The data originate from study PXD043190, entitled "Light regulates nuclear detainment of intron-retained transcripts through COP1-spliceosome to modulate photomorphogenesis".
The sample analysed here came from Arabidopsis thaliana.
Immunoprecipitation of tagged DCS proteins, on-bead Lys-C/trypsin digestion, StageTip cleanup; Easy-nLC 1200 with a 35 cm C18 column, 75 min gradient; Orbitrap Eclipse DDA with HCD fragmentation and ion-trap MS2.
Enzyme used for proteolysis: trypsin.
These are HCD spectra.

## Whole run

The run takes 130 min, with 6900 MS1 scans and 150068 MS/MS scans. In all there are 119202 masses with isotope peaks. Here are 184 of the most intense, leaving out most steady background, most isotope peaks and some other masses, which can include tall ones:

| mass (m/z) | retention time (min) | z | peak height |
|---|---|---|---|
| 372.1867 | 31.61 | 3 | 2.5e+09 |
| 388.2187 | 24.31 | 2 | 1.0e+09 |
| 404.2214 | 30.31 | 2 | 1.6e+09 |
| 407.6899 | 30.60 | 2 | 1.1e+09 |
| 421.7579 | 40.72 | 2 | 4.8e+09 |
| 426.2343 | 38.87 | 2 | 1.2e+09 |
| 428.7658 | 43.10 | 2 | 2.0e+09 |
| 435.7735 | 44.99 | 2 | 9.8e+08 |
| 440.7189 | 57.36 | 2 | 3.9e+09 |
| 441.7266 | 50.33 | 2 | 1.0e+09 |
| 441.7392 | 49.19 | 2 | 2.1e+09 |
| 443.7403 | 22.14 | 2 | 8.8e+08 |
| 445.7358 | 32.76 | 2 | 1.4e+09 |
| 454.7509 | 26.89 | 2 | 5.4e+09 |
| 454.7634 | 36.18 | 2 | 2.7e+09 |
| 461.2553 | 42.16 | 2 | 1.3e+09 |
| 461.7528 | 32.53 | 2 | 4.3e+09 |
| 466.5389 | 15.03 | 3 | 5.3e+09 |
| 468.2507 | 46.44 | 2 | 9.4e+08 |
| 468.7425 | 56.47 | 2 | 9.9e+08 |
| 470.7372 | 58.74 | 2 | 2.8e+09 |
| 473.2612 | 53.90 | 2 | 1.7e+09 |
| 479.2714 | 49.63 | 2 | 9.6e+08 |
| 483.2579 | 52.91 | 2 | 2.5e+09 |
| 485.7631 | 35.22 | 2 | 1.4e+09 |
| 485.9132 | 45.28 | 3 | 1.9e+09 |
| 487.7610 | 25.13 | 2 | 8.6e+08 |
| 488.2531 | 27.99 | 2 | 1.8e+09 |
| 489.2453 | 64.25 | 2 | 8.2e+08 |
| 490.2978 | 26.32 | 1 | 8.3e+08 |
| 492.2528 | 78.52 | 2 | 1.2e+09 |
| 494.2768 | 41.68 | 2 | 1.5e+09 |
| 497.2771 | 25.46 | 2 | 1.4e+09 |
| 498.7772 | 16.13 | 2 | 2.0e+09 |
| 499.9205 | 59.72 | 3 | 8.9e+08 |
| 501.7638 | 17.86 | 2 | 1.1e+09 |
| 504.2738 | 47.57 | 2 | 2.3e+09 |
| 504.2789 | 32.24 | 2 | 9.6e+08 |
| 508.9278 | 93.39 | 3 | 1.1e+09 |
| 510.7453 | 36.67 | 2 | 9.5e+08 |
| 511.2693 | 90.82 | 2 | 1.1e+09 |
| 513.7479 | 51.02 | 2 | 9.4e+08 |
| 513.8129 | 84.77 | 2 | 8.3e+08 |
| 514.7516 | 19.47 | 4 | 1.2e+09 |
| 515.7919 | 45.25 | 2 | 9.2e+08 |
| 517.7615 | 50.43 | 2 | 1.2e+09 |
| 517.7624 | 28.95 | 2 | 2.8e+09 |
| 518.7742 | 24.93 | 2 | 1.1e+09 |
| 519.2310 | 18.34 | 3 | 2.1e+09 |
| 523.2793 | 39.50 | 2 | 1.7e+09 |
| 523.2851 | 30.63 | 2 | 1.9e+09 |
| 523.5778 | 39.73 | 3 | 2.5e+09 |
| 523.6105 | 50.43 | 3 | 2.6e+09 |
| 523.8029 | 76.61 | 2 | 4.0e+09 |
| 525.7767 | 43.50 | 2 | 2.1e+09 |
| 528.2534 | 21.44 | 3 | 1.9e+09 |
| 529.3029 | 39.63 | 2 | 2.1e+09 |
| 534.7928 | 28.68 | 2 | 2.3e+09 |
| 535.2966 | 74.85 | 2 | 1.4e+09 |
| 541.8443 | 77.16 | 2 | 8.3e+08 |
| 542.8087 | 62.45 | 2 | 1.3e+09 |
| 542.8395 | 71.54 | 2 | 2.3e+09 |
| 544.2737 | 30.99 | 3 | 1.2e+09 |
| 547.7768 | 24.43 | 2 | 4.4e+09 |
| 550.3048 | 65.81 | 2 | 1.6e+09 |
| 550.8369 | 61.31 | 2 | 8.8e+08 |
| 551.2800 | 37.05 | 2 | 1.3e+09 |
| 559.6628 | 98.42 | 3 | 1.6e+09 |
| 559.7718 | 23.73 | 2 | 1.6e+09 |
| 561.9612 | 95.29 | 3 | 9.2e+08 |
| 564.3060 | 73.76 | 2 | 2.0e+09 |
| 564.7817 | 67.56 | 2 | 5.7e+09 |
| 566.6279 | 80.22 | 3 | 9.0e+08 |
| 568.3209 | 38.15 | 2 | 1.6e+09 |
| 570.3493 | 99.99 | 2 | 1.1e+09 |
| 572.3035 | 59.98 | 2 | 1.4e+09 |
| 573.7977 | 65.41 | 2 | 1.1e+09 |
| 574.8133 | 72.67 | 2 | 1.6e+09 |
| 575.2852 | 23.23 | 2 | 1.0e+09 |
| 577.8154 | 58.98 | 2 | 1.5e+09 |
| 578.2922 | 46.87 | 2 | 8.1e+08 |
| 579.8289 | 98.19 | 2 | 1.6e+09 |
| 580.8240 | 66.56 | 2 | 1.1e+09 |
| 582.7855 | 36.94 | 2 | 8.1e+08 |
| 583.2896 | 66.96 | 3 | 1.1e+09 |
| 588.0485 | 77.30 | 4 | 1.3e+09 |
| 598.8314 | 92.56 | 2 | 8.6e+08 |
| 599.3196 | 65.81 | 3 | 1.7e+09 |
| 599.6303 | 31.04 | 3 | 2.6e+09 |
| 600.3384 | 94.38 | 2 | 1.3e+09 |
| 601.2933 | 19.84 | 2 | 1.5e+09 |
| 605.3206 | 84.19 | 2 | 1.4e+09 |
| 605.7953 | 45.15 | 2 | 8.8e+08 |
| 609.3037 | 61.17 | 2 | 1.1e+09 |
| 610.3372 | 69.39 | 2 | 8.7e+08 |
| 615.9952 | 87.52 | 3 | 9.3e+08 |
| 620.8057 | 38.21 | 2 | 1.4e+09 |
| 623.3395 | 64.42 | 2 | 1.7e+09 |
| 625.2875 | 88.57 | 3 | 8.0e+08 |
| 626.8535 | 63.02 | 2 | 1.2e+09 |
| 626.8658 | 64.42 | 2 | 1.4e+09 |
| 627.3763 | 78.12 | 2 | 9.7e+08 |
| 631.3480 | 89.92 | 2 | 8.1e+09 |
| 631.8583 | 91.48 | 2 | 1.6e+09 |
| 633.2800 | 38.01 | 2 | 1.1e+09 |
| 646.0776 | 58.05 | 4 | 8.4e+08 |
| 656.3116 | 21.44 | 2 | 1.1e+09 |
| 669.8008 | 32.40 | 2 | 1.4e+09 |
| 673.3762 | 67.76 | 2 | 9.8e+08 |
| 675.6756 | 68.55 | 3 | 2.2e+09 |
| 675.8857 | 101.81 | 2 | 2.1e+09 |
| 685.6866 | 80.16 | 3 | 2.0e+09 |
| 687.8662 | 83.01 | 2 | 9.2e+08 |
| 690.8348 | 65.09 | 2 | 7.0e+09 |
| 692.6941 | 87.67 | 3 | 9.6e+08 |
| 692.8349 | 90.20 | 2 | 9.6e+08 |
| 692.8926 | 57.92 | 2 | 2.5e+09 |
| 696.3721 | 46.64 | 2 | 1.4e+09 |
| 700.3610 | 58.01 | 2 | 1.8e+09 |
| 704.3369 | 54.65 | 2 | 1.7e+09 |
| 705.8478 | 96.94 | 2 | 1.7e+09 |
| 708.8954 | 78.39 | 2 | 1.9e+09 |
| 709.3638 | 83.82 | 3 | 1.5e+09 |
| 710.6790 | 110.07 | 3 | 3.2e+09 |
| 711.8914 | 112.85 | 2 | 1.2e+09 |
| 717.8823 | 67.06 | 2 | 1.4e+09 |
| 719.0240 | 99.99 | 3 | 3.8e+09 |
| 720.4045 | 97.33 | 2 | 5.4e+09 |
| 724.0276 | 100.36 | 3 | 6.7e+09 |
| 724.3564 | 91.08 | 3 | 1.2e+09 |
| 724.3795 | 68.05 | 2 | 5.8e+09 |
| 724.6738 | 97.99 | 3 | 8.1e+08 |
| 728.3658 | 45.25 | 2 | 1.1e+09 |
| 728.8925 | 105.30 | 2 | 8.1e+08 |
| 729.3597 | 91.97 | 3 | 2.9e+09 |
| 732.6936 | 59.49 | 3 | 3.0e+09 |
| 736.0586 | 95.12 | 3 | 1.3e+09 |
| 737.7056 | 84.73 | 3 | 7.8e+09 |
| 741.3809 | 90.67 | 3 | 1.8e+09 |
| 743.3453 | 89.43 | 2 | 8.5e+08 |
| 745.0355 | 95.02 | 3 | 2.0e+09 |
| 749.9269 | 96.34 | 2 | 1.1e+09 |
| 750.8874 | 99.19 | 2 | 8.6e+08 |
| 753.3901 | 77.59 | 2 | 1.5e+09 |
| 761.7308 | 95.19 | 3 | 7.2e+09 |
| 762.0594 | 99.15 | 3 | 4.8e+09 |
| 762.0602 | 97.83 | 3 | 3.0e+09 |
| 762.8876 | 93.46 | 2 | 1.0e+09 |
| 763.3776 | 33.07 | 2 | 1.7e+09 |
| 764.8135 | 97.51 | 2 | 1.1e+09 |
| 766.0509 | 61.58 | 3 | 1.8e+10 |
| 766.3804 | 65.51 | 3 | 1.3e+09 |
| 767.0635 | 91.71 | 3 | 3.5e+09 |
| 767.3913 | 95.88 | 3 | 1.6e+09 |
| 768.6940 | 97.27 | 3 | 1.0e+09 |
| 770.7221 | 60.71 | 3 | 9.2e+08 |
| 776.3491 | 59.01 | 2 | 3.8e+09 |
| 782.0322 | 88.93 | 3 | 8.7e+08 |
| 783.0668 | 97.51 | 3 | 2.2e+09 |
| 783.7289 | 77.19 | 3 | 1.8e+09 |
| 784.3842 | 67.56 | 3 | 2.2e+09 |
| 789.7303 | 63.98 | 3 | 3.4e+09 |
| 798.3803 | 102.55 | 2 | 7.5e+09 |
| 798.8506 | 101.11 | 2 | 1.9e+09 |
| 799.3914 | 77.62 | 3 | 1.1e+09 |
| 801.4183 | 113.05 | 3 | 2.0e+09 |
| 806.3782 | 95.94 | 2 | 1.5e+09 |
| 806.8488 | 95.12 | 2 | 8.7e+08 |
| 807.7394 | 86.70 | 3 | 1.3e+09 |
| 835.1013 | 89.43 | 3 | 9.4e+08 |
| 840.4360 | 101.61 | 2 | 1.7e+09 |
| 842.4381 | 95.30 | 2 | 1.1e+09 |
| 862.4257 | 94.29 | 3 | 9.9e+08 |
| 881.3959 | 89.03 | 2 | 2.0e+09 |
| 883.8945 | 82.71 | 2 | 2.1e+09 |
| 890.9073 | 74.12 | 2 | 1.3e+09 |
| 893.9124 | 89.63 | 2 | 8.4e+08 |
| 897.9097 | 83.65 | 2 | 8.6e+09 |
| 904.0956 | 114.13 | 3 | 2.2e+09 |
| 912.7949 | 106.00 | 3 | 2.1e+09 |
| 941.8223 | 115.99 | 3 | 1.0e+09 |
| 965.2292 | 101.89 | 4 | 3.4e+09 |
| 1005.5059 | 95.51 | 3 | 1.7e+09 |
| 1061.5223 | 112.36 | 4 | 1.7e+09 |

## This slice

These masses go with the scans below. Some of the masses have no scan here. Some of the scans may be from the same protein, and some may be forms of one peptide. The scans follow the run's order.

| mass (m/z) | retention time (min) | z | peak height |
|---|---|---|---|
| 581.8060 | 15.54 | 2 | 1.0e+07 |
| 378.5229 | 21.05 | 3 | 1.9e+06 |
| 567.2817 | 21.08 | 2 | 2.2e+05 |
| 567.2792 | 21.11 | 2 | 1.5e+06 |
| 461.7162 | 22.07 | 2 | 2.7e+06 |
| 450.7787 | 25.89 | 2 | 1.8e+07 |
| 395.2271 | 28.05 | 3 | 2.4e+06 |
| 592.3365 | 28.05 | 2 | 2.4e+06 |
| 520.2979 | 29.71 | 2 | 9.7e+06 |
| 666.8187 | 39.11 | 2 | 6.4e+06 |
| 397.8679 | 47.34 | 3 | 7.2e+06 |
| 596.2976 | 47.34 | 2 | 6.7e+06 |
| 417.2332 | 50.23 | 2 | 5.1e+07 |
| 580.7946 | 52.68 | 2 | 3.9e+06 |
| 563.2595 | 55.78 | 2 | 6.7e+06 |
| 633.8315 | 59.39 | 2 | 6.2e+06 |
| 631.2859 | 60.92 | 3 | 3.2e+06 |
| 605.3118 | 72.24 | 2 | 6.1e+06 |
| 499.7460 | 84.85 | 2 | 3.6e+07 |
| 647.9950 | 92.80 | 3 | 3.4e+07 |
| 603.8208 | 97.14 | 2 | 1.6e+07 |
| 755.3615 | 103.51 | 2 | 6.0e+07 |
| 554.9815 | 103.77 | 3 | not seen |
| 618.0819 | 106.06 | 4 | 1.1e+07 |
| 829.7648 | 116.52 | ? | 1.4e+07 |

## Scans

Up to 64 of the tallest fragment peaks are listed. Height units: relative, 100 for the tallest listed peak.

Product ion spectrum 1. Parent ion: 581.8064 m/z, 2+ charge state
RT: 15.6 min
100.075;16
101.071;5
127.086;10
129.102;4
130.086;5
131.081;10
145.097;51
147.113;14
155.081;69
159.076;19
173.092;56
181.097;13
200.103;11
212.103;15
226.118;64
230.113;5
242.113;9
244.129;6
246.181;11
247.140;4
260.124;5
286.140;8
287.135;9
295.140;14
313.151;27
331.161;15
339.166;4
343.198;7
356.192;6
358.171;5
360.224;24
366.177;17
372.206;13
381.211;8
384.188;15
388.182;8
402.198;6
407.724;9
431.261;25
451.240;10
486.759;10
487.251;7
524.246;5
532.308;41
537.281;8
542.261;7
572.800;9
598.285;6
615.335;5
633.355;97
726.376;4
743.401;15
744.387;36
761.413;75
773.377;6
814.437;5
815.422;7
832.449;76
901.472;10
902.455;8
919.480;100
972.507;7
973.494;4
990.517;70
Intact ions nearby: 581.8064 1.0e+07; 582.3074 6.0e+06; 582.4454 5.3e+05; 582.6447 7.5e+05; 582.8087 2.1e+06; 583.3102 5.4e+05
ID: ATASAQTTANVK
Match confidence: 99%
Protein: ATP synthase subunit O, mitochondrial (At5g13450, Q96251)
What each peak is: 147.113 [y(1)+] | 246.181 [y(2)+] | 360.224 [y(3)+] | 431.261 [y(4)+] | 532.308 [y(5)+] | 633.355 [y(6)+] | 761.413 [y(7)+] | 381.211 [y(7)++] | 832.449 [y(8)+] | 919.480 [y(9)+] | 990.517 [y(10)+] | 173.092 [b(2)+] | 244.129 [b(3)+] | 331.161 [b(4)+] | 402.198 [b(5)+] | 129.102 [y(1)-H2O+] | 130.086 [y(1)-NH3+] | 343.198 [y(3)-NH3+] | 743.401 [y(7)-H2O+] | 744.387 [y(7)-NH3+] | 372.206 [y(7)-H2O++] | 814.437 [y(8)-H2O+] | 815.422 [y(8)-NH3+] | 407.724 [y(8)-H2O++] | 901.472 [y(9)-H2O+] | 902.455 [y(9)-NH3+] | 451.240 [y(9)-H2O++] | 972.507 [y(10)-H2O+] | 973.494 [y(10)-NH3+] | 486.759 [y(10)-H2O++] | 487.251 [y(10)-NH3++] | 537.281 [y(11)-H2O++] | 155.081 [b(2)-H2O+] | 226.118 [b(3)-H2O+] | 313.151 [b(4)-H2O+] | 384.188 [b(5)-H2O+] | 145.097 [a(2)+] | 572.800 [parent-H2O++] | 131.081 [internal AS-CO] | 159.076 [internal AS] | 200.103 [internal AQ] | 212.103 [internal QT-H2O] | 230.113 [internal QT] | 242.113 [internal TAS-H2O] | 260.124 [internal TAS] | 287.135 [internal SAQ] | 358.171 [internal ASAQ] | 388.182 [internal SAQT] | 101.071 [imm(Q)]

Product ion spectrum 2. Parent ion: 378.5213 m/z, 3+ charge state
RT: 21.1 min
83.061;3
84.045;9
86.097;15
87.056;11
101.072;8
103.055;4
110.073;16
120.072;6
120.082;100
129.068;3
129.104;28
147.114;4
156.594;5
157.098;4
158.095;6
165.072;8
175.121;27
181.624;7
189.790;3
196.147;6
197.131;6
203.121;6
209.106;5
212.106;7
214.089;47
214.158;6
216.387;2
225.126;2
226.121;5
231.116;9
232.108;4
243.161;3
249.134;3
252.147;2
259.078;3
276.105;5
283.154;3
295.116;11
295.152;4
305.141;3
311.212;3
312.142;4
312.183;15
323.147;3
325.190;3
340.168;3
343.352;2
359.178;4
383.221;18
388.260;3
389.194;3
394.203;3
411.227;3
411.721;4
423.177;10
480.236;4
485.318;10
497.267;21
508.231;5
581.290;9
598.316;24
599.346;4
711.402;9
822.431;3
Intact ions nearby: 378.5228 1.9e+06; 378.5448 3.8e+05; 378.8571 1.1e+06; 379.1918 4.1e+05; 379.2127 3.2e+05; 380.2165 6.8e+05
ID: FM(+15.99)QLTNAHR
Match confidence: 99%
Protein: ATP synthase subunit O, mitochondrial (At5g13450, Q96251)
What each peak is: 175.121 [y(1)+] | 312.183 [y(2)+] | 156.594 [y(2)++] | 383.221 [y(3)+] | 497.267 [y(4)+] | 249.134 [y(4)++] | 598.316 [y(5)+] | 711.402 [y(6)+] | 295.116 [b(2)+] | 423.177 [b(3)+] | 158.095 [y(1)-NH3+] | 295.152 [y(2)-NH3+] | 480.236 [y(4)-NH3+] | 581.290 [y(5)-NH3+] | 822.431 [y(7)-NH3+] | 411.227 [y(7)-H2O++] | 411.721 [y(7)-NH3++] | 231.116 [b(2)-CH4SO+] | 359.178 [b(3)-CH4SO+] | 209.106 [internal AH] | 276.105 [internal M(+15.99)Q] | 389.194 [internal M(+15.99)QL] | 84.045 [imm(Q-NH3)] | 86.097 [imm(L/I)] | 87.056 [imm(N)] | 101.072 [imm(Q)] | 110.073 [imm(H)] | 120.082 [imm(F)]

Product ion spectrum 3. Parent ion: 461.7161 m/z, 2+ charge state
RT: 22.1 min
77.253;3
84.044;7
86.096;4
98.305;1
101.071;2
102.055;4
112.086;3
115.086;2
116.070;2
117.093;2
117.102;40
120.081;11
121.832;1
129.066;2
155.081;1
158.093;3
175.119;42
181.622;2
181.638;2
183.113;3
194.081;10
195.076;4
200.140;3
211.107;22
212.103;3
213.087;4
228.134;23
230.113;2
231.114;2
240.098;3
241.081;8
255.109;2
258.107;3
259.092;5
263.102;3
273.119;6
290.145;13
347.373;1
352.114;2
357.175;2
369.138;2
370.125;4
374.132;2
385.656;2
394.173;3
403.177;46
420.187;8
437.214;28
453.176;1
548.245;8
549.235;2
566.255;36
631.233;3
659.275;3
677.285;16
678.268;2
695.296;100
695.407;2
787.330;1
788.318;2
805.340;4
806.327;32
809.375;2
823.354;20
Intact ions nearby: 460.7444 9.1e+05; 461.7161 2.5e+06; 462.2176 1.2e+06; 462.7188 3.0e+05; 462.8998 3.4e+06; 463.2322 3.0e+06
ID: VQEEFDR
Match confidence: 99%
Protein: Cytochrome P450 98A3 (CYP98A3, O22203)
What each peak is: 175.119 [y(1)+] | 290.145 [y(2)+] | 437.214 [y(3)+] | 566.255 [y(4)+] | 695.296 [y(5)+] | 823.354 [y(6)+] | 228.134 [b(2)+] | 357.175 [b(3)+] | 158.093 [y(1)-NH3+] | 273.119 [y(2)-NH3+] | 420.187 [y(3)-NH3+] | 548.245 [y(4)-H2O+] | 677.285 [y(5)-H2O+] | 678.268 [y(5)-NH3+] | 805.340 [y(6)-H2O+] | 806.327 [y(6)-NH3+] | 403.177 [y(6)-H2O++] | 211.107 [b(2)-NH3+] | 200.140 [a(2)+] | 230.113 [internal QE-CO] | 240.098 [internal QE-H2O] | 241.081 [internal EE-H2O] | 258.107 [internal QE] | 259.092 [internal EE] | 263.102 [internal FD] | 84.044 [imm(E-H2O)] | 101.071 [imm(Q)] | 102.055 [imm(E)] | 112.086 [imm(R-NH3)] | 120.081 [imm(F)]

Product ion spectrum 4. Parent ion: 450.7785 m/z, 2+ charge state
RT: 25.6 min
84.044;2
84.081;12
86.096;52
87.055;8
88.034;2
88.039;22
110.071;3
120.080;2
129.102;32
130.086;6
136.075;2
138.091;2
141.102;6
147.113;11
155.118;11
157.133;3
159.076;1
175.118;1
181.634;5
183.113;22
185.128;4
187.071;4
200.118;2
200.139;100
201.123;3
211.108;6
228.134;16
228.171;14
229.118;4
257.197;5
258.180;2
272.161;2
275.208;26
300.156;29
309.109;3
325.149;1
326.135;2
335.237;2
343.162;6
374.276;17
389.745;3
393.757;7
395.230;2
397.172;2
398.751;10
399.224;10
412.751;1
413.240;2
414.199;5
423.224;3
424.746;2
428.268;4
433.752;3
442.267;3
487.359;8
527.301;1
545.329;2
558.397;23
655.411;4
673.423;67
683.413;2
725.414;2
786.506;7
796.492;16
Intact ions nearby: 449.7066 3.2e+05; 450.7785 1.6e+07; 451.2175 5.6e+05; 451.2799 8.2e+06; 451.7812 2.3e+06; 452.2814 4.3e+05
ID: NLDAIVKK
Match confidence: 99%
Protein: ATP synthase subunit O, mitochondrial (At5g13450, Q96251)
What each peak is: 147.113 [y(1)+] | 275.208 [y(2)+] | 374.276 [y(3)+] | 487.359 [y(4)+] | 558.397 [y(5)+] | 673.423 [y(6)+] | 786.506 [y(7)+] | 393.757 [y(7)++] | 228.134 [b(2)+] | 343.162 [b(3)+] | 414.199 [b(4)+] | 129.102 [y(1)-H2O+] | 130.086 [y(1)-NH3+] | 257.197 [y(2)-H2O+] | 258.180 [y(2)-NH3+] | 655.411 [y(6)-H2O+] | 211.108 [b(2)-NH3+] | 325.149 [b(3)-H2O+] | 326.135 [b(3)-NH3+] | 397.172 [b(4)-NH3+] | 87.055 [a(1)+] | 200.139 [a(2)+] | 442.267 [parent-NH3++] | 157.133 [internal AI-CO] | 159.076 [internal DA-CO] | 185.128 [internal AI] | 187.071 [internal DA] | 201.123 [internal LD-CO] | 228.171 [internal VK] | 229.118 [internal LD] | 300.156 [internal LDA] | 399.224 [internal DAIV] | 413.240 [internal LDAI] | 84.081 [imm(K-NH3)] | 86.096 [imm(L/I)] | 88.039 [imm(D)]

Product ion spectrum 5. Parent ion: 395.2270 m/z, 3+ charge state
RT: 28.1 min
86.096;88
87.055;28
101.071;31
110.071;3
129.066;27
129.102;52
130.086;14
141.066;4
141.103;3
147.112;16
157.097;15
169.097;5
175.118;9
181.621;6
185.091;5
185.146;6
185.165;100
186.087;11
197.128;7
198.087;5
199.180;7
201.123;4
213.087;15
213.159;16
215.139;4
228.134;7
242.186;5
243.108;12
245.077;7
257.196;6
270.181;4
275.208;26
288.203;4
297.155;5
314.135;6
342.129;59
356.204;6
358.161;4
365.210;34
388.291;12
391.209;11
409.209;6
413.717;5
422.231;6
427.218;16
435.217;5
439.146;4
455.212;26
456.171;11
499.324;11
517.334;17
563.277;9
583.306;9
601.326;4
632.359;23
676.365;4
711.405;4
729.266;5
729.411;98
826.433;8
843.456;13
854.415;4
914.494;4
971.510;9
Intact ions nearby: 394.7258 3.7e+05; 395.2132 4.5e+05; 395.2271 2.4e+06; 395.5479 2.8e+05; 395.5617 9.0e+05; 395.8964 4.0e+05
ID: LVGANPDEIKK
Match confidence: 99%
Protein: Thioredoxin-like protein CXXS1 (CXXS1, Q8LDI5)
What each peak is: 147.112 [y(1)+] | 275.208 [y(2)+] | 388.291 [y(3)+] | 517.334 [y(4)+] | 632.359 [y(5)+] | 729.411 [y(6)+] | 365.210 [y(6)++] | 843.456 [y(7)+] | 422.231 [y(7)++] | 914.494 [y(8)+] | 971.510 [y(9)+] | 213.159 [b(2)+] | 270.181 [b(3)+] | 129.102 [y(1)-H2O+] | 130.086 [y(1)-NH3+] | 257.196 [y(2)-H2O+] | 499.324 [y(4)-H2O+] | 711.405 [y(6)-H2O+] | 356.204 [y(6)-H2O++] | 826.433 [y(7)-NH3+] | 413.717 [y(7)-NH3++] | 185.165 [a(2)+] | 242.186 [a(3)+] | 101.071 [internal GA-CO] | 129.066 [internal GA] | 157.097 [internal VG] | 185.091 [internal PD-CO] | 186.087 [internal AN] | 213.087 [internal PD] | 228.134 [internal VGA] | 243.108 [internal GAN] | 245.077 [internal DE] | 342.129 [internal PDE] | 358.161 [internal DEI] | 455.212 [internal PDEI] | 456.171 [internal NPDE] | 583.306 [internal PDEIK] | 86.096 [imm(L/I)] | 87.055 [imm(N)]

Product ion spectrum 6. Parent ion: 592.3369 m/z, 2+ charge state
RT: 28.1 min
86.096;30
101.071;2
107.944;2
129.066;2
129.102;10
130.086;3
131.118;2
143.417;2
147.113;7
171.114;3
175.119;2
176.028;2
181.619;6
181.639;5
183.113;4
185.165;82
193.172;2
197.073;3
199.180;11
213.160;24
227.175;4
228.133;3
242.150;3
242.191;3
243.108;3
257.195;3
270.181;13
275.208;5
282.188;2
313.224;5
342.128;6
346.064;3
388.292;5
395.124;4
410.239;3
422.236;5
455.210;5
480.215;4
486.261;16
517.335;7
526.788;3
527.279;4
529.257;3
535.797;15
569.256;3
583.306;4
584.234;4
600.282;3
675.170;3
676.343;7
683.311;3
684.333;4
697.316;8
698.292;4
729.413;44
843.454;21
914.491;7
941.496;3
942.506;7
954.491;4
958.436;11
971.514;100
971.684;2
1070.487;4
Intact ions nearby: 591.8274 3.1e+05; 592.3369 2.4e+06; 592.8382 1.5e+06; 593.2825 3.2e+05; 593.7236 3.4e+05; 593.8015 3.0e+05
The same neutral mass as scan 5, in a different charge state and at about the same time. The peaks in common include scan 5's y(2)+, y(3)+, y(4)+, y(6)+, y(7)+, y(7)++, y(8)+ and y(9)+.
ID: LVGANPDEIKK
Match confidence: 99%
Protein: Thioredoxin-like protein CXXS1 (CXXS1, Q8LDI5)
What each peak is: 147.113 [y(1)+] | 275.208 [y(2)+] | 388.292 [y(3)+] | 517.335 [y(4)+] | 729.413 [y(6)+] | 843.454 [y(7)+] | 422.236 [y(7)++] | 914.491 [y(8)+] | 971.514 [y(9)+] | 486.261 [y(9)++] | 535.797 [y(10)++] | 213.160 [b(2)+] | 270.181 [b(3)+] | 129.102 [y(1)-H2O+] | 130.086 [y(1)-NH3+] | 257.195 [y(2)-H2O+] | 954.491 [y(9)-NH3+] | 526.788 [y(10)-H2O++] | 527.279 [y(10)-NH3++] | 185.165 [a(2)+] | 101.071 [internal GA-CO] | 129.066 [internal GA] | 228.133 [internal VGA] | 243.108 [internal GAN] | 342.128 [internal PDE] | 583.306 [internal PDEIK] | 86.096 [imm(L/I)]

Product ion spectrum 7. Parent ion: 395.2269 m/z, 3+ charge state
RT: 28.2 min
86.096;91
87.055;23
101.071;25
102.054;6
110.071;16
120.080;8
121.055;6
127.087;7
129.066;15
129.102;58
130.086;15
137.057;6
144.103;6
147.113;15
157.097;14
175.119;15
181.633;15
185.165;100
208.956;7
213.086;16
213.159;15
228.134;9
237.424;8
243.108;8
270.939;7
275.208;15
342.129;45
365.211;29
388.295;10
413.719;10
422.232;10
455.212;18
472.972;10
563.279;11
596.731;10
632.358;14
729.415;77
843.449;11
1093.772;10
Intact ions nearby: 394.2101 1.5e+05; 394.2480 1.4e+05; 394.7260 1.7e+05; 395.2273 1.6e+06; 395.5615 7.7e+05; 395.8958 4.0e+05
Same precursor as scan 5 and at about the same time. The peaks in common include scan 5's y(1)+, y(2)+, y(3)+, y(5)+, y(6)+, y(6)++, y(7)+ and y(7)++.
ID: LVGANPDEIKK
Match confidence: 99%
Protein: Thioredoxin-like protein CXXS1 (CXXS1, Q8LDI5)
What each peak is: 147.113 [y(1)+] | 275.208 [y(2)+] | 388.295 [y(3)+] | 632.358 [y(5)+] | 729.415 [y(6)+] | 365.211 [y(6)++] | 843.449 [y(7)+] | 422.232 [y(7)++] | 213.159 [b(2)+] | 129.102 [y(1)-H2O+] | 130.086 [y(1)-NH3+] | 413.719 [y(7)-NH3++] | 185.165 [a(2)+] | 101.071 [internal GA-CO] | 129.066 [internal GA] | 157.097 [internal VG] | 213.086 [internal PD] | 228.134 [internal VGA] | 243.108 [internal GAN] | 342.129 [internal PDE] | 455.212 [internal PDEI] | 86.096 [imm(L/I)] | 87.055 [imm(N)] | 102.054 [imm(E)]

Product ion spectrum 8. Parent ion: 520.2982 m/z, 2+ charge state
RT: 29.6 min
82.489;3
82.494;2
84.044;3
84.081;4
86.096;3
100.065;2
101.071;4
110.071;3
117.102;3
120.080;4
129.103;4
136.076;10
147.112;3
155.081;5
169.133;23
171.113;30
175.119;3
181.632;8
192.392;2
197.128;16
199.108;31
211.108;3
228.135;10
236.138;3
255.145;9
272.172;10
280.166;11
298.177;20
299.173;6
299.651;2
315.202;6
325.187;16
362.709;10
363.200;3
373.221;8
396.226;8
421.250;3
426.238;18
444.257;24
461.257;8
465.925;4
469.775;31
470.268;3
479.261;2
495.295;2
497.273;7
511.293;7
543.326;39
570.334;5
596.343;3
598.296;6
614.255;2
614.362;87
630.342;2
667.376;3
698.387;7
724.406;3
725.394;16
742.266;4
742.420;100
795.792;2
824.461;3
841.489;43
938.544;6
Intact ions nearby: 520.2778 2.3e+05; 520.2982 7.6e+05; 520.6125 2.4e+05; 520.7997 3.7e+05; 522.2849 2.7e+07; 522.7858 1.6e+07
ID: TPVQAVATPR
Match confidence: 99%
Protein: Cytochrome P450 98A3 (CYP98A3, O22203)
What each peak is: 175.119 [y(1)+] | 272.172 [y(2)+] | 373.221 [y(3)+] | 444.257 [y(4)+] | 543.326 [y(5)+] | 614.362 [y(6)+] | 742.420 [y(7)+] | 841.489 [y(8)+] | 421.250 [y(8)++] | 938.544 [y(9)+] | 469.775 [y(9)++] | 199.108 [b(2)+] | 298.177 [b(3)+] | 426.238 [b(4)+] | 497.273 [b(5)+] | 596.343 [b(6)+] | 667.376 [b(7)+] | 255.145 [y(2)-NH3+] | 299.173 [y(6)-NH3++] | 724.406 [y(7)-H2O+] | 725.394 [y(7)-NH3+] | 362.709 [y(7)-H2O++] | 363.200 [y(7)-NH3++] | 824.461 [y(8)-NH3+] | 461.257 [y(9)-NH3++] | 280.166 [b(3)-H2O+] | 479.261 [b(5)-H2O+] | 171.113 [a(2)+] | 511.293 [parent-H2O++] | 169.133 [internal PV-CO] | 197.128 [internal PV] | 228.135 [internal VQ] | 325.187 [internal PVQ] | 396.226 [internal PVQA] | 495.295 [internal PVQAV] | 84.044 [imm(Q-NH3)] | 101.071 [imm(Q)]

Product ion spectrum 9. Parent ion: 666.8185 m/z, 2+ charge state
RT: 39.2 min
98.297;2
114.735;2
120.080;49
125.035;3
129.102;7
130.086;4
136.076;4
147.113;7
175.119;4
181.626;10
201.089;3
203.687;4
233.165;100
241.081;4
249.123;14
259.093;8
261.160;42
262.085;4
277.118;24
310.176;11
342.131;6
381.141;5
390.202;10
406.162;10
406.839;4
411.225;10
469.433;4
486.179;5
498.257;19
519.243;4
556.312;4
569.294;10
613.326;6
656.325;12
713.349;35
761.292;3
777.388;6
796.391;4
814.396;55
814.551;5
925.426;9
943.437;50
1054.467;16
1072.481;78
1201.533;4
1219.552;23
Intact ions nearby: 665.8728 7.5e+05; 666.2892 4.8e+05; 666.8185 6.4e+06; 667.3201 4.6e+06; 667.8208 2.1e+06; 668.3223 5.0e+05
ID: IFEETGSASTYK
Match confidence: 99%
Protein: Mitochondrial import inner membrane translocase subunit TIM44-2 (TIM44-2, Q5XF06)
What each peak is: 147.113 [y(1)+] | 310.176 [y(2)+] | 411.225 [y(3)+] | 498.257 [y(4)+] | 569.294 [y(5)+] | 656.325 [y(6)+] | 713.349 [y(7)+] | 814.396 [y(8)+] | 943.437 [y(9)+] | 1072.481 [y(10)+] | 1219.552 [y(11)+] | 261.160 [b(2)+] | 390.202 [b(3)+] | 519.243 [b(4)+] | 129.102 [y(1)-H2O+] | 130.086 [y(1)-NH3+] | 796.391 [y(8)-H2O+] | 925.426 [y(9)-H2O+] | 1054.467 [y(10)-H2O+] | 1201.533 [y(11)-H2O+] | 233.165 [a(2)+] | 241.081 [internal EE-H2O] | 249.123 [internal FE-CO] | 259.093 [internal EE] | 277.118 [internal FE] | 406.162 [internal FEE] | 120.080 [imm(F)] | 136.076 [imm(Y)]

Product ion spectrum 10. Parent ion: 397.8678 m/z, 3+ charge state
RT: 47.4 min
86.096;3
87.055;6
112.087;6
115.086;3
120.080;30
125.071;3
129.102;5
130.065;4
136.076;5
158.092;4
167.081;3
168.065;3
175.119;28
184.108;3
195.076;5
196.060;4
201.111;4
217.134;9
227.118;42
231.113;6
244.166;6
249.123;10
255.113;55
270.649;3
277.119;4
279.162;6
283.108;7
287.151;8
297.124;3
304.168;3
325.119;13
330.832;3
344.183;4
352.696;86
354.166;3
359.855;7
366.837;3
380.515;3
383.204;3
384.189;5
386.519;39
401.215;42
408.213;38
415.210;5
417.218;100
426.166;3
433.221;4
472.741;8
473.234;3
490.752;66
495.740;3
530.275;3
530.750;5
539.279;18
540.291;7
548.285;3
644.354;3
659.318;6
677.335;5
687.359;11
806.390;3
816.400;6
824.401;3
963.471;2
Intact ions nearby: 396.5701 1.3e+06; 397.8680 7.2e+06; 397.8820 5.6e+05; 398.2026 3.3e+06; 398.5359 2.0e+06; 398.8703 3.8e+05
ID: NPFEFRPER
Match confidence: 99%
Protein: Cytochrome P450 98A3 (CYP98A3, O22203)
What each peak is: 175.119 [y(1)+] | 401.215 [y(3)+] | 201.111 [y(3)++] | 279.162 [y(4)++] | 352.696 [y(5)++] | 417.218 [y(6)++] | 490.752 [y(7)++] | 539.279 [y(8)++] | 359.855 [y(8)+++] | 158.092 [y(1)-NH3+] | 383.204 [y(3)-H2O+] | 384.189 [y(3)-NH3+] | 540.291 [y(4)-NH3+] | 270.649 [y(4)-NH3++] | 687.359 [y(5)-NH3+] | 344.183 [y(5)-NH3++] | 816.400 [y(6)-NH3+] | 408.213 [y(6)-H2O++] | 963.471 [y(7)-NH3+] | 530.275 [y(8)-H2O++] | 195.076 [b(2)-NH3+] | 87.055 [a(1)+] | 184.108 [a(2)+] | 249.123 [internal FE-CO] | 277.119 [internal FE] | 415.210 [internal EFR-H2O] | 433.221 [internal EFR] | 112.087 [imm(R-NH3)] | 120.080 [imm(F)]

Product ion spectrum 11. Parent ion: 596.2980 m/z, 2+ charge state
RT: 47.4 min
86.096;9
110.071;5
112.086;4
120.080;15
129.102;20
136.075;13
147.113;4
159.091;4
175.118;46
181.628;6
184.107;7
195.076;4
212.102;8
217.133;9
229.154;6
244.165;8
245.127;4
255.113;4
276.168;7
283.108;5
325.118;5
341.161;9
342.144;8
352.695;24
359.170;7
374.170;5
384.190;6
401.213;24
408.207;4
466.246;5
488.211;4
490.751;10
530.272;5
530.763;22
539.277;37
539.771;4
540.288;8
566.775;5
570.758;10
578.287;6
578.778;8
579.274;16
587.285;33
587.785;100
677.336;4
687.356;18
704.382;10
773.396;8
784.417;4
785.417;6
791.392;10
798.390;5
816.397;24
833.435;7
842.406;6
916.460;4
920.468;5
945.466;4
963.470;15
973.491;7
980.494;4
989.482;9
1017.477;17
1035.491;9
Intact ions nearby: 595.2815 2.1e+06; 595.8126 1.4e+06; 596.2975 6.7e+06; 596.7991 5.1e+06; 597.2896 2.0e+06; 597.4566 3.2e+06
The same neutral mass as scan 10, at another charge and at about the same time. Shared peaks include scan 10's y(1)+, y(3)+, y(5)++, y(7)++ and y(8)++.
ID: NPFEFRPER
Match confidence: 99%
Protein: Cytochrome P450 98A3 (CYP98A3, O22203)
What each peak is: 175.118 [y(1)+] | 401.213 [y(3)+] | 704.382 [y(5)+] | 352.695 [y(5)++] | 980.494 [y(7)+] | 490.751 [y(7)++] | 539.277 [y(8)++] | 212.102 [b(2)+] | 359.170 [b(3)+] | 488.211 [b(4)+] | 1017.477 [b(8)+] | 384.190 [y(3)-NH3+] | 540.288 [y(4)-NH3+] | 687.356 [y(5)-NH3+] | 816.397 [y(6)-NH3+] | 408.207 [y(6)-H2O++] | 963.470 [y(7)-NH3+] | 530.272 [y(8)-H2O++] | 530.763 [y(8)-NH3++] | 195.076 [b(2)-NH3+] | 341.161 [b(3)-H2O+] | 342.144 [b(3)-NH3+] | 184.107 [a(2)+] | 989.482 [a(8)+] | 587.785 [parent-NH3++] | 217.133 [internal PF-CO] | 245.127 [internal PF] | 374.170 [internal PFE] | 677.336 [internal PFEFR] | 112.086 [imm(R-NH3)] | 120.080 [imm(F)]

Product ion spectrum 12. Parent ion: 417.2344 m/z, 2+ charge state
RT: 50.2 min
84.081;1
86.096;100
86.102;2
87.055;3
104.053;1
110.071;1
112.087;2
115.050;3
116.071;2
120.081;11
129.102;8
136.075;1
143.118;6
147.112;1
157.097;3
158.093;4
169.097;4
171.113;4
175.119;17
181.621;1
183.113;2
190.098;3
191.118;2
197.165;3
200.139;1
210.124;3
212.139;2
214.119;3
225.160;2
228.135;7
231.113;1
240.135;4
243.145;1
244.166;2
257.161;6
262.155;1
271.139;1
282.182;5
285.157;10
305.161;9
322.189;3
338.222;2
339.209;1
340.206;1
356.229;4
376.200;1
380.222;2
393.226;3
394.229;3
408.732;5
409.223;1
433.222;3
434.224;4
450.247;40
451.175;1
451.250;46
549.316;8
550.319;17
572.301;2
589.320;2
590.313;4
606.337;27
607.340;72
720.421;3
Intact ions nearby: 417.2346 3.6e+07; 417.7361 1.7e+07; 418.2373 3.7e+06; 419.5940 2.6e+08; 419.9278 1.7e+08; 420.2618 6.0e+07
ID: GGLGVGAFR
Match confidence: 99%
Protein: Small ribosomal subunit protein eS19z (RPS19A, Q9SGA6) (or a close relative)
What each peak is: 175.119 [y(1)+] | 322.189 [y(2)+] | 393.226 [y(3)+] | 450.247 [y(4)+] | 549.316 [y(5)+] | 606.337 [y(6)+] | 115.050 [b(2)+] | 228.135 [b(3)+] | 285.157 [b(4)+] | 158.093 [y(1)-NH3+] | 305.161 [y(2)-NH3+] | 376.200 [y(3)-NH3+] | 433.222 [y(4)-NH3+] | 210.124 [b(3)-H2O+] | 87.055 [a(2)+] | 200.139 [a(3)+] | 257.161 [a(4)+] | 129.102 [internal GV-CO] | 143.118 [internal GL-CO] | 157.097 [internal GV] | 171.113 [internal GL] | 214.119 [internal GVG] | 86.096 [imm(L/I)] | 112.087 [imm(R-NH3)] | 120.081 [imm(F)]

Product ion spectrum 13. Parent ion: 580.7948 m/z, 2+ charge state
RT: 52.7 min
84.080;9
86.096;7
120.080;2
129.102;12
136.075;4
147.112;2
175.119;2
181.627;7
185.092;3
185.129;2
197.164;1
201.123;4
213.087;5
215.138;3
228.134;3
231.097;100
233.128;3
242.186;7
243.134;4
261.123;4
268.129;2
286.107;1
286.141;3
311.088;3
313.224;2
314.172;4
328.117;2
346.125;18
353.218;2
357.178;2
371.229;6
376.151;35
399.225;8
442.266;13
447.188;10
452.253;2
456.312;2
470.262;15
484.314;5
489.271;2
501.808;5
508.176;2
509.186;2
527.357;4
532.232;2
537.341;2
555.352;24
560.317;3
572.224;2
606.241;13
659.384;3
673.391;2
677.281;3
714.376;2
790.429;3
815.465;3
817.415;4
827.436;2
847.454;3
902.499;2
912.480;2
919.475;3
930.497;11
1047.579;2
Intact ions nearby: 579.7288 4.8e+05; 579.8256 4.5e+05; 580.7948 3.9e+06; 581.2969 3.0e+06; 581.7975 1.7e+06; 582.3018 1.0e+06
ID: LKELAPYDPD
Match confidence: 99%
Protein: Small ribosomal subunit protein eS19z (RPS19A, Q9SGA6) (or a close relative)
What each peak is: 231.097 [y(2)+] | 346.125 [y(3)+] | 509.186 [y(4)+] | 606.241 [y(5)+] | 677.281 [y(6)+] | 242.186 [b(2)+] | 371.229 [b(3)+] | 484.314 [b(4)+] | 555.352 [b(5)+] | 815.465 [b(7)+] | 930.497 [b(8)+] | 213.087 [y(2)-H2O+] | 328.117 [y(3)-H2O+] | 353.218 [b(3)-H2O+] | 537.341 [b(5)-H2O+] | 912.480 [b(8)-H2O+] | 527.357 [a(5)+] | 902.499 [a(8)+] | 185.129 [internal LA] | 215.138 [internal EL-CO] | 233.128 [internal PY-CO] | 243.134 [internal EL] | 261.123 [internal PY] | 314.172 [internal ELA] | 376.151 [internal PYD] | 442.266 [internal KELA] | 447.188 [internal APYD] | 84.080 [imm(K-NH3)] | 86.096 [imm(L/I)] | 136.075 [imm(Y)]

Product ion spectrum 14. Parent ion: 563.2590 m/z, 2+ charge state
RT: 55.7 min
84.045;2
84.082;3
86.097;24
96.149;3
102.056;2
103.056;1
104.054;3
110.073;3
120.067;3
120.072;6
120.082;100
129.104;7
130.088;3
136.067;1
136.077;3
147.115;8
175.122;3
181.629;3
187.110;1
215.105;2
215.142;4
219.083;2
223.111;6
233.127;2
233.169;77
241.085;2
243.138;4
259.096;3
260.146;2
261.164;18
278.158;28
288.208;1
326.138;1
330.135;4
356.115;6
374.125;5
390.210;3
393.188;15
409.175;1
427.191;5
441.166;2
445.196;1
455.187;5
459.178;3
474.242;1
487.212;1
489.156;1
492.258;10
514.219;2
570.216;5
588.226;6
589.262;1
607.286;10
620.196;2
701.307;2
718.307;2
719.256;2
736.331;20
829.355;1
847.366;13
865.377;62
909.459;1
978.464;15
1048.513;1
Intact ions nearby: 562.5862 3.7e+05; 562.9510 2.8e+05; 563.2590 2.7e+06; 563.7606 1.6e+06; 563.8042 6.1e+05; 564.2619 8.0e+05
ID: FLEEDVDMK
Match confidence: 99%
Protein: Cytochrome P450 98A3 (CYP98A3, O22203)
What each peak is: 147.115 [y(1)+] | 278.158 [y(2)+] | 393.188 [y(3)+] | 492.258 [y(4)+] | 607.286 [y(5)+] | 736.331 [y(6)+] | 865.377 [y(7)+] | 978.464 [y(8)+] | 261.164 [b(2)+] | 390.210 [b(3)+] | 129.104 [y(1)-H2O+] | 130.088 [y(1)-NH3+] | 260.146 [y(2)-H2O+] | 474.242 [y(4)-H2O+] | 847.366 [y(7)-H2O+] | 233.169 [a(2)+] | 187.110 [internal DV-CO] | 215.105 [internal DV] | 215.142 [internal LE-CO] | 241.085 [internal EE-H2O] | 243.138 [internal LE] | 259.096 [internal EE] | 330.135 [internal DVD] | 356.115 [internal EED-H2O] | 374.125 [internal EED] | 459.178 [internal EDVD] | 487.212 [internal LEED] | 84.045 [imm(E-H2O)] | 84.082 [imm(K-NH3)] | 86.097 [imm(L/I)] | 102.056 [imm(E)] | 104.054 [imm(M)] | 120.082 [imm(F)]

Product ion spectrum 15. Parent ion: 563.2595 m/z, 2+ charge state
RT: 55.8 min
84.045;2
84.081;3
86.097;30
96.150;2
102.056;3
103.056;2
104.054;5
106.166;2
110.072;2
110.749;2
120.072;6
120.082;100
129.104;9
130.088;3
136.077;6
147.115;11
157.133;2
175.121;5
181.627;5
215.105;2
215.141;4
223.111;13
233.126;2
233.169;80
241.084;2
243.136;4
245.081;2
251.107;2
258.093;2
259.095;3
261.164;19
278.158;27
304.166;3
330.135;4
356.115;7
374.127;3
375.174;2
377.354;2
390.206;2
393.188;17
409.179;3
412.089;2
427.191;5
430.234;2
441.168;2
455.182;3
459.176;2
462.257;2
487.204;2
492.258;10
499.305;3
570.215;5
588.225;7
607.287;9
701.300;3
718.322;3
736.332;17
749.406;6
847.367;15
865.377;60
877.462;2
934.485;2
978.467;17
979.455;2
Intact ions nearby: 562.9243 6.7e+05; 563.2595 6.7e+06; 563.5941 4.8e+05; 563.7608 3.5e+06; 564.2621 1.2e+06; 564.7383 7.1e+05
The same precursor as scan 14 and at about the same time. Recurring here: that scan's y(1)+, y(2)+, y(3)+, y(4)+, y(5)+, y(6)+, y(7)+ and y(8)+.
ID: FLEEDVDMK
Match confidence: 99%
Protein: Cytochrome P450 98A3 (CYP98A3, O22203)
What each peak is: 147.115 [y(1)+] | 278.158 [y(2)+] | 393.188 [y(3)+] | 492.258 [y(4)+] | 607.287 [y(5)+] | 736.332 [y(6)+] | 865.377 [y(7)+] | 978.467 [y(8)+] | 261.164 [b(2)+] | 390.206 [b(3)+] | 129.104 [y(1)-H2O+] | 130.088 [y(1)-NH3+] | 375.174 [y(3)-H2O+] | 718.322 [y(6)-H2O+] | 847.367 [y(7)-H2O+] | 233.169 [a(2)+] | 215.105 [internal DV] | 215.141 [internal LE-CO] | 241.084 [internal EE-H2O] | 243.136 [internal LE] | 245.081 [internal ED] | 259.095 [internal EE] | 330.135 [internal DVD] | 356.115 [internal EED-H2O] | 374.127 [internal EED] | 84.045 [imm(E-H2O)] | 84.081 [imm(K-NH3)] | 86.097 [imm(L/I)] | 102.056 [imm(E)] | 104.054 [imm(M)] | 120.082 [imm(F)]

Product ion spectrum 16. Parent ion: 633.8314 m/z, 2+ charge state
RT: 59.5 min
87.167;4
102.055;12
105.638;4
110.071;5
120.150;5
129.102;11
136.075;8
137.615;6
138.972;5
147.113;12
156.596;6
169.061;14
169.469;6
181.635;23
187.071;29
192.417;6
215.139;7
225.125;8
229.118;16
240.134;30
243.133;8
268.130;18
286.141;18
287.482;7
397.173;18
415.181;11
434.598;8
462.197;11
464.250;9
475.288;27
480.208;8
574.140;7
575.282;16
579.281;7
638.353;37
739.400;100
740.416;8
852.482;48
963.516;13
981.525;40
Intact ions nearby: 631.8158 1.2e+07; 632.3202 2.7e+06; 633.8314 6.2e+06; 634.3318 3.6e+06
ID: EGVEITYGSAIK
Match confidence: 99%
Protein: Stromal cell-derived factor 2-like protein (SDF2, Q93ZE8)
What each peak is: 147.113 [y(1)+] | 475.288 [y(5)+] | 638.353 [y(6)+] | 739.400 [y(7)+] | 852.482 [y(8)+] | 981.525 [y(9)+] | 187.071 [b(2)+] | 286.141 [b(3)+] | 415.181 [b(4)+] | 129.102 [y(1)-H2O+] | 963.516 [y(9)-H2O+] | 169.061 [b(2)-H2O+] | 268.130 [b(3)-H2O+] | 397.173 [b(4)-H2O+] | 102.055 [a(1)+] | 215.139 [internal IT] | 225.125 [internal EI-H2O] | 229.118 [internal VE] | 243.133 [internal EI] | 136.075 [imm(Y)]

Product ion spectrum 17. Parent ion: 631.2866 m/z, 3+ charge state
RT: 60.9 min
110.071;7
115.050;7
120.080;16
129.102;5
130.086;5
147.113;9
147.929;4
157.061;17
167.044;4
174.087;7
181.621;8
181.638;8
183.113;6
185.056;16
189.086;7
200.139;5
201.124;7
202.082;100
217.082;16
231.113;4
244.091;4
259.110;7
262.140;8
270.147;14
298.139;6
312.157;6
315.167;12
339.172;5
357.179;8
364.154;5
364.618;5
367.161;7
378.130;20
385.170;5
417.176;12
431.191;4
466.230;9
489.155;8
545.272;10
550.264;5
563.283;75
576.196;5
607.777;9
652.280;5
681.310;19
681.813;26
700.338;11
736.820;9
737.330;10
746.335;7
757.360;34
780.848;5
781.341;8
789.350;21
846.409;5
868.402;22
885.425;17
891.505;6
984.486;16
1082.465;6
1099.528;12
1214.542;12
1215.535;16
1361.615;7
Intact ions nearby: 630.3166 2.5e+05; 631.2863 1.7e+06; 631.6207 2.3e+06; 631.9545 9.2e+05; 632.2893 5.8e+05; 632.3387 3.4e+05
ID: SNLSEFDDVQGHPGFDK
Match confidence: 99%
Protein: 2-oxoglutarate dehydrogenase, mitochondrial (At3g55410, F4IWV2)
What each peak is: 147.113 [y(1)+] | 262.140 [y(2)+] | 466.230 [y(4)+] | 563.283 [y(5)+] | 700.338 [y(6)+] | 757.360 [y(7)+] | 885.425 [y(8)+] | 984.486 [y(9)+] | 1099.528 [y(10)+] | 550.264 [y(10)++] | 1214.542 [y(11)+] | 607.777 [y(11)++] | 1361.615 [y(12)+] | 681.310 [y(12)++] | 789.350 [y(14)++] | 202.082 [b(2)+] | 315.167 [b(3)+] | 129.102 [y(1)-H2O+] | 130.086 [y(1)-NH3+] | 545.272 [y(5)-H2O+] | 868.402 [y(8)-NH3+] | 736.820 [y(13)-H2O++] | 185.056 [b(2)-NH3+] | 298.139 [b(3)-NH3+] | 385.170 [b(4)-NH3+] | 174.087 [a(2)+] | 183.113 [internal LS-H2O] | 189.086 [internal SE-CO] | 201.124 [internal LS] | 217.082 [internal SE] | 378.130 [internal FDD] | 417.176 [internal PGFD] | 110.071 [imm(H)] | 120.080 [imm(F)] | 681.813 [y(12)++ 13C] | 1215.535 [y(11)+ 13C]

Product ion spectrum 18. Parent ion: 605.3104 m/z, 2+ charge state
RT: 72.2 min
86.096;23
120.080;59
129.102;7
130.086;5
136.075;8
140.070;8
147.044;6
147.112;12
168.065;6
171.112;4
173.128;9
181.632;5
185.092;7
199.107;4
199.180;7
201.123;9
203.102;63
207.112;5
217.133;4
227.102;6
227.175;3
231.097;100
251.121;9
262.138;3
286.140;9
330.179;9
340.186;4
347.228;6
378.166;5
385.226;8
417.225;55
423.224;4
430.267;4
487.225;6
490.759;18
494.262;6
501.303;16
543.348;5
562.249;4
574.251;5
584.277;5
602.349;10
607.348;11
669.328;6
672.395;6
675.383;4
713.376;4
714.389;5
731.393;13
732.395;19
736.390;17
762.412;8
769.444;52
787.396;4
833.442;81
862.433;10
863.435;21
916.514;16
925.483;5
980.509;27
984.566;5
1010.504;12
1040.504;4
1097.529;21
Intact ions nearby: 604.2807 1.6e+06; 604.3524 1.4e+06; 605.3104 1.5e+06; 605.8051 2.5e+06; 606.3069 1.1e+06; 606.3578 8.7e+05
ID: LSFMETPSGIK
Match confidence: 90%
Protein: Trafficking protein particle complex subunit (At1g51160, A0A384KVJ5)
What each peak is: 147.112 [y(1)+] | 501.303 [y(5)+] | 602.349 [y(6)+] | 731.393 [y(7)+] | 862.433 [y(8)+] | 201.123 [b(2)+] | 129.102 [y(1)-H2O+] | 130.086 [y(1)-NH3+] | 713.376 [y(7)-H2O+] | 330.179 [b(3)-H2O+] | 173.128 [a(2)+] | 86.096 [imm(L/I)] | 120.080 [imm(F)]

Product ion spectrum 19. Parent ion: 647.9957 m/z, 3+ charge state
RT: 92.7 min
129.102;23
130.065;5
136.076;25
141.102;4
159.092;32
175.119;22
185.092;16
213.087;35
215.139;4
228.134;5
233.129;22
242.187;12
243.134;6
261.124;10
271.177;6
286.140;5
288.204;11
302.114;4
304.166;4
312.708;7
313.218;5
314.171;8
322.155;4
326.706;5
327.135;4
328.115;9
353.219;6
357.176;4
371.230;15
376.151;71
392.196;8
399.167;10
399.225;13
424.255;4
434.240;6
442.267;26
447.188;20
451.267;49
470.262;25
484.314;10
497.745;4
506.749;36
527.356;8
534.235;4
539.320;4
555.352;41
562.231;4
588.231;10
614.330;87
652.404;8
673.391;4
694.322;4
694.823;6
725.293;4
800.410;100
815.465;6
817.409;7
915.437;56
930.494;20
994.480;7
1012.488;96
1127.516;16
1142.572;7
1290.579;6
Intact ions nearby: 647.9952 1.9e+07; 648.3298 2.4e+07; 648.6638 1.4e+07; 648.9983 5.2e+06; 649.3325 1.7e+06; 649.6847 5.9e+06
Compared with scan 13, the neutral mass is about 781.39 Da heavier. The peaks in common include scan 13's b(2)+, b(3)+, b(4)+, b(5)+, b(7)+ and b(8)+. Shifted by that mass: that scan's y(2)+ to 1012.488 (y(7)+ here), y(3)+ to 1127.516 (y(8)+ here), y(4)+ to 1290.579 (y(9)+ here).
ID: LKELAPYDPDWYYIR
Match confidence: 99%
Protein: Small ribosomal subunit protein eS19z (RPS19A, Q9SGA6) (or a close relative)
What each peak is: 175.119 [y(1)+] | 288.204 [y(2)+] | 451.267 [y(3)+] | 614.330 [y(4)+] | 800.410 [y(5)+] | 915.437 [y(6)+] | 1012.488 [y(7)+] | 506.749 [y(7)++] | 1127.516 [y(8)+] | 1290.579 [y(9)+] | 694.322 [y(10)++] | 242.187 [b(2)+] | 371.230 [b(3)+] | 484.314 [b(4)+] | 555.352 [b(5)+] | 652.404 [b(6)+] | 326.706 [b(6)++] | 815.465 [b(7)+] | 930.494 [b(8)+] | 1142.572 [b(10)+] | 271.177 [y(2)-NH3+] | 434.240 [y(3)-NH3+] | 392.196 [y(5)-NH3++] | 994.480 [y(7)-H2O+] | 497.745 [y(7)-H2O++] | 353.219 [b(3)-H2O+] | 527.356 [a(5)+] | 185.092 [internal DP-CO] | 213.087 [internal DP] | 215.139 [internal EL-CO] | 233.129 [internal PY-CO] | 243.134 [internal EL] | 261.124 [internal PY] | 302.114 [internal DW] | 314.171 [internal ELA] | 327.135 [internal YY] | 328.115 [internal DPD] | 376.151 [internal PYD] | 399.167 [internal PDW] | 442.267 [internal KELA] | 447.188 [internal APYD] | 562.231 [internal PDWY] | 588.231 [internal PYDPD] | 725.293 [internal PDWYY] | 136.076 [imm(Y)] | 159.092 [imm(W)] | 694.823 [y(10)++ 13C]

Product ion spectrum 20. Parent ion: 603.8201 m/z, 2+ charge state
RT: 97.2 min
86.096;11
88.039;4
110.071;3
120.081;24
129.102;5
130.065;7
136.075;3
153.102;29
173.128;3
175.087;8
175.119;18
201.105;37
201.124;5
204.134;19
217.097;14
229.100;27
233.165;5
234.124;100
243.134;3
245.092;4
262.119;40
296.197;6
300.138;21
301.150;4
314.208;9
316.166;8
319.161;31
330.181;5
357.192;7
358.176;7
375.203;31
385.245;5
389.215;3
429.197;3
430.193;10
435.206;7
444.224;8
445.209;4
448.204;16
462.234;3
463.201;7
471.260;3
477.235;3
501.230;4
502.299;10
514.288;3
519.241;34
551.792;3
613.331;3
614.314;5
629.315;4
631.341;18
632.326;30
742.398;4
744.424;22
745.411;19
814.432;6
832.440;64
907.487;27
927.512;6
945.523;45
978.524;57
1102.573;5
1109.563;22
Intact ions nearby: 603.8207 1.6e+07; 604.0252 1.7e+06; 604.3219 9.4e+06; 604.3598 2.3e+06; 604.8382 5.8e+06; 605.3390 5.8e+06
ID: NFLSLLAEN(+0.98)GK
Match confidence: 99%
Protein: ATP synthase subunit O, mitochondrial (At5g13450, Q96251)
What each peak is: 204.134 [y(2)+] | 319.161 [y(3)+] | 448.204 [y(4)+] | 519.241 [y(5)+] | 632.326 [y(6)+] | 745.411 [y(7)+] | 832.440 [y(8)+] | 945.523 [y(9)+] | 262.119 [b(2)+] | 375.203 [b(3)+] | 462.234 [b(4)+] | 129.102 [y(1)-H2O+] | 301.150 [y(3)-H2O+] | 430.193 [y(4)-H2O+] | 501.230 [y(5)-H2O+] | 614.314 [y(6)-H2O+] | 814.432 [y(8)-H2O+] | 927.512 [y(9)-H2O+] | 245.092 [b(2)-NH3+] | 357.192 [b(3)-H2O+] | 358.176 [b(3)-NH3+] | 444.224 [b(4)-H2O+] | 445.209 [b(4)-NH3+] | 234.124 [a(2)+] | 173.128 [internal LS-CO] | 201.124 [internal LS] | 296.197 [internal LSL-H2O] | 314.208 [internal LSL] | 385.245 [internal SLLA] | 429.197 [internal LAEN(+0.98)] | 86.096 [imm(L/I)] | 120.081 [imm(F)]

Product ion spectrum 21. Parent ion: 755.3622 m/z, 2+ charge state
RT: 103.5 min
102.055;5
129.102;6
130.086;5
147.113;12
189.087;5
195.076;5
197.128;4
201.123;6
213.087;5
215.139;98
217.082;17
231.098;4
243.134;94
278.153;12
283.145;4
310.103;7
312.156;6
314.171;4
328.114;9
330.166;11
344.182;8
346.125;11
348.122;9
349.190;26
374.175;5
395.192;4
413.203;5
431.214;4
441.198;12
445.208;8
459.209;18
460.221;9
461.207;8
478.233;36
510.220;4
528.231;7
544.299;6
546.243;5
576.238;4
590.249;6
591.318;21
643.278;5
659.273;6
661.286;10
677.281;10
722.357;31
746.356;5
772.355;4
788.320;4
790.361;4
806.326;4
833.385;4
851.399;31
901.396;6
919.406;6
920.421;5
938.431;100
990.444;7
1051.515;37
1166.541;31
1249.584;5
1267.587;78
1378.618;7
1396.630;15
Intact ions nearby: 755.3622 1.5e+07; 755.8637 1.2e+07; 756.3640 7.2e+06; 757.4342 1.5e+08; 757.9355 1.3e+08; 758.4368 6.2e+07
ID: IETDLSEMIEAMK
Match confidence: 99%
Protein: ATP synthase subunit O, mitochondrial (At5g13450, Q96251)
What each peak is: 147.113 [y(1)+] | 278.153 [y(2)+] | 349.190 [y(3)+] | 478.233 [y(4)+] | 591.318 [y(5)+] | 722.357 [y(6)+] | 851.399 [y(7)+] | 938.431 [y(8)+] | 1051.515 [y(9)+] | 1166.541 [y(10)+] | 1267.587 [y(11)+] | 1396.630 [y(12)+] | 243.134 [b(2)+] | 344.182 [b(3)+] | 459.209 [b(4)+] | 919.406 [b(8)+] | 129.102 [y(1)-H2O+] | 130.086 [y(1)-NH3+] | 460.221 [y(4)-H2O+] | 461.207 [y(4)-NH3+] | 833.385 [y(7)-H2O+] | 920.421 [y(8)-H2O+] | 1249.584 [y(11)-H2O+] | 1378.618 [y(12)-H2O+] | 441.198 [b(4)-H2O+] | 901.396 [b(8)-H2O+] | 215.139 [a(2)+] | 431.214 [a(4)+] | 746.356 [parent-H2O++] | 189.087 [internal TD-CO] | 201.123 [internal LS] | 213.087 [internal ET-H2O] | 217.082 [internal TD] | 231.098 [internal ET] | 312.156 [internal TDL-H2O] | 314.171 [internal IEA] | 328.114 [internal ETD-H2O] | 330.166 [internal TDL] | 346.125 [internal ETD] | 348.122 [internal SEM] | 374.175 [internal EMI] | 445.208 [internal MIEA] | 102.055 [imm(E)]

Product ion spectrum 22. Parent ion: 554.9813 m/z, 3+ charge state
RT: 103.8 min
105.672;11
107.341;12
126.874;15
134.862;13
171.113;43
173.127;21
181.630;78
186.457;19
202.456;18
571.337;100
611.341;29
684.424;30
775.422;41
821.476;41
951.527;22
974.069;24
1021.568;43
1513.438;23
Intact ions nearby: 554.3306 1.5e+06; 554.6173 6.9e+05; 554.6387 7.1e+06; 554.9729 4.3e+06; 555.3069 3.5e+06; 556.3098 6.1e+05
ID: LGASLSIAEHIPWLR
Match confidence: 99%
Protein: Cytochrome P450 98A3 (CYP98A3, O22203)
What each peak is: 571.337 [y(4)+] | 684.424 [y(5)+] | 821.476 [y(6)+] | 1021.568 [y(8)+] | 611.341 [y(10)++] | 775.422 [y(14)++] | 171.113 [b(2)+]

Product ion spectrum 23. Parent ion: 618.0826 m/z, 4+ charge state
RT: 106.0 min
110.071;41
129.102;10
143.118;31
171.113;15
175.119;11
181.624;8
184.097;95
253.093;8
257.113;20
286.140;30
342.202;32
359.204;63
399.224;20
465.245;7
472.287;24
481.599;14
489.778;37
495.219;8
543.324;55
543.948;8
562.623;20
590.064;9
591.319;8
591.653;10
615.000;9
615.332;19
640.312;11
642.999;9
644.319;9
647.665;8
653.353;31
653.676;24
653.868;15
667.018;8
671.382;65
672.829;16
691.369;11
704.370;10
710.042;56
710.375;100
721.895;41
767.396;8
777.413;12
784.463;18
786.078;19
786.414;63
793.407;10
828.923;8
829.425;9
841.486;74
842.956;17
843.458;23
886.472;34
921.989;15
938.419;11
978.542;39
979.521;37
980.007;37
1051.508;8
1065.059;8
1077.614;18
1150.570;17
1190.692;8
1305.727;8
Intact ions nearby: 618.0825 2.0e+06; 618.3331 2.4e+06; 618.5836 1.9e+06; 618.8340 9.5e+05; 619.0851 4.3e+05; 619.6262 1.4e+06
ID: unidentified

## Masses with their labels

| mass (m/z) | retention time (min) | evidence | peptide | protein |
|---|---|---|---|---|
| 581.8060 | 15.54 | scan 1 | ATASAQTTANVK | At5g13450 |
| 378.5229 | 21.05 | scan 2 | FM(+15.99)QLTNAHR | At5g13450 |
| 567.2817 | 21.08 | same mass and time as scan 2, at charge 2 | FM(+15.99)QLTNAHR | At5g13450 |
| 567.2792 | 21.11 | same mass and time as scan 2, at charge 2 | FM(+15.99)QLTNAHR | At5g13450 |
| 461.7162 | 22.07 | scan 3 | VQEEFDR | CYP98A3 |
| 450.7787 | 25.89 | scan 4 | NLDAIVKK | At5g13450 |
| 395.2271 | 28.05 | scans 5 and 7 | LVGANPDEIKK | CXXS1 |
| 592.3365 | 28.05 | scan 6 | LVGANPDEIKK | CXXS1 |
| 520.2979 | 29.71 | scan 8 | TPVQAVATPR | CYP98A3 |
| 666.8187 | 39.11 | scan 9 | IFEETGSASTYK | TIM44-2 |
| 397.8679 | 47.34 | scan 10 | NPFEFRPER | CYP98A3 |
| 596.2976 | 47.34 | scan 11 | NPFEFRPER | CYP98A3 |
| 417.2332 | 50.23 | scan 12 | GGLGVGAFR | RPS19A (or a close relative) |
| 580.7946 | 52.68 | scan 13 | LKELAPYDPD | RPS19A (or a close relative) |
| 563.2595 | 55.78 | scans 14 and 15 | FLEEDVDMK | CYP98A3 |
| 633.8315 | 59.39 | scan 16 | EGVEITYGSAIK | SDF2 |
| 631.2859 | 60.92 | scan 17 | SNLSEFDDVQGHPGFDK | 2-oxoglutarate dehydrogenase, mitochondrial (F4IWV2) |
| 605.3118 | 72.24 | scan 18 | LSFMETPSGIK | Trafficking protein particle complex subunit (A0A384KVJ5) |
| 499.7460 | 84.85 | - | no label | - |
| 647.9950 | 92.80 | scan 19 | LKELAPYDPDWYYIR | RPS19A (or a close relative) |
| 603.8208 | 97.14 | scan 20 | NFLSLLAEN(+0.98)GK | At5g13450 |
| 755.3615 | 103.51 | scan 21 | IETDLSEMIEAMK | At5g13450 |
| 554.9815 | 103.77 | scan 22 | LGASLSIAEHIPWLR | CYP98A3 |
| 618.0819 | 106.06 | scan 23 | no label | - |
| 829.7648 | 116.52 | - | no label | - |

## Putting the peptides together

- Scans 1, 2, 4, 20 and 21: 5 peptides of ATP synthase subunit O, mitochondrial (At5g13450, Q96251). These scans cover residues 37-48, 77-89, 127-137 and 140-156 of its 238 residues.
- Scans 3, 8, 10, 11, 14, 15 and 22: 5 peptides of Cytochrome P450 98A3 (CYP98A3, O22203). These scans cover residues 215-229, 325-331, 405-422 and 486-495 of its 508 residues.
- Scans 12, 13 and 19: 3 peptides of Small ribosomal subunit protein eS19z (RPS19A, Q9SGA6). These scans cover residues 43-57 and 69-77 of its 143 residues. Each could also come from a close relative.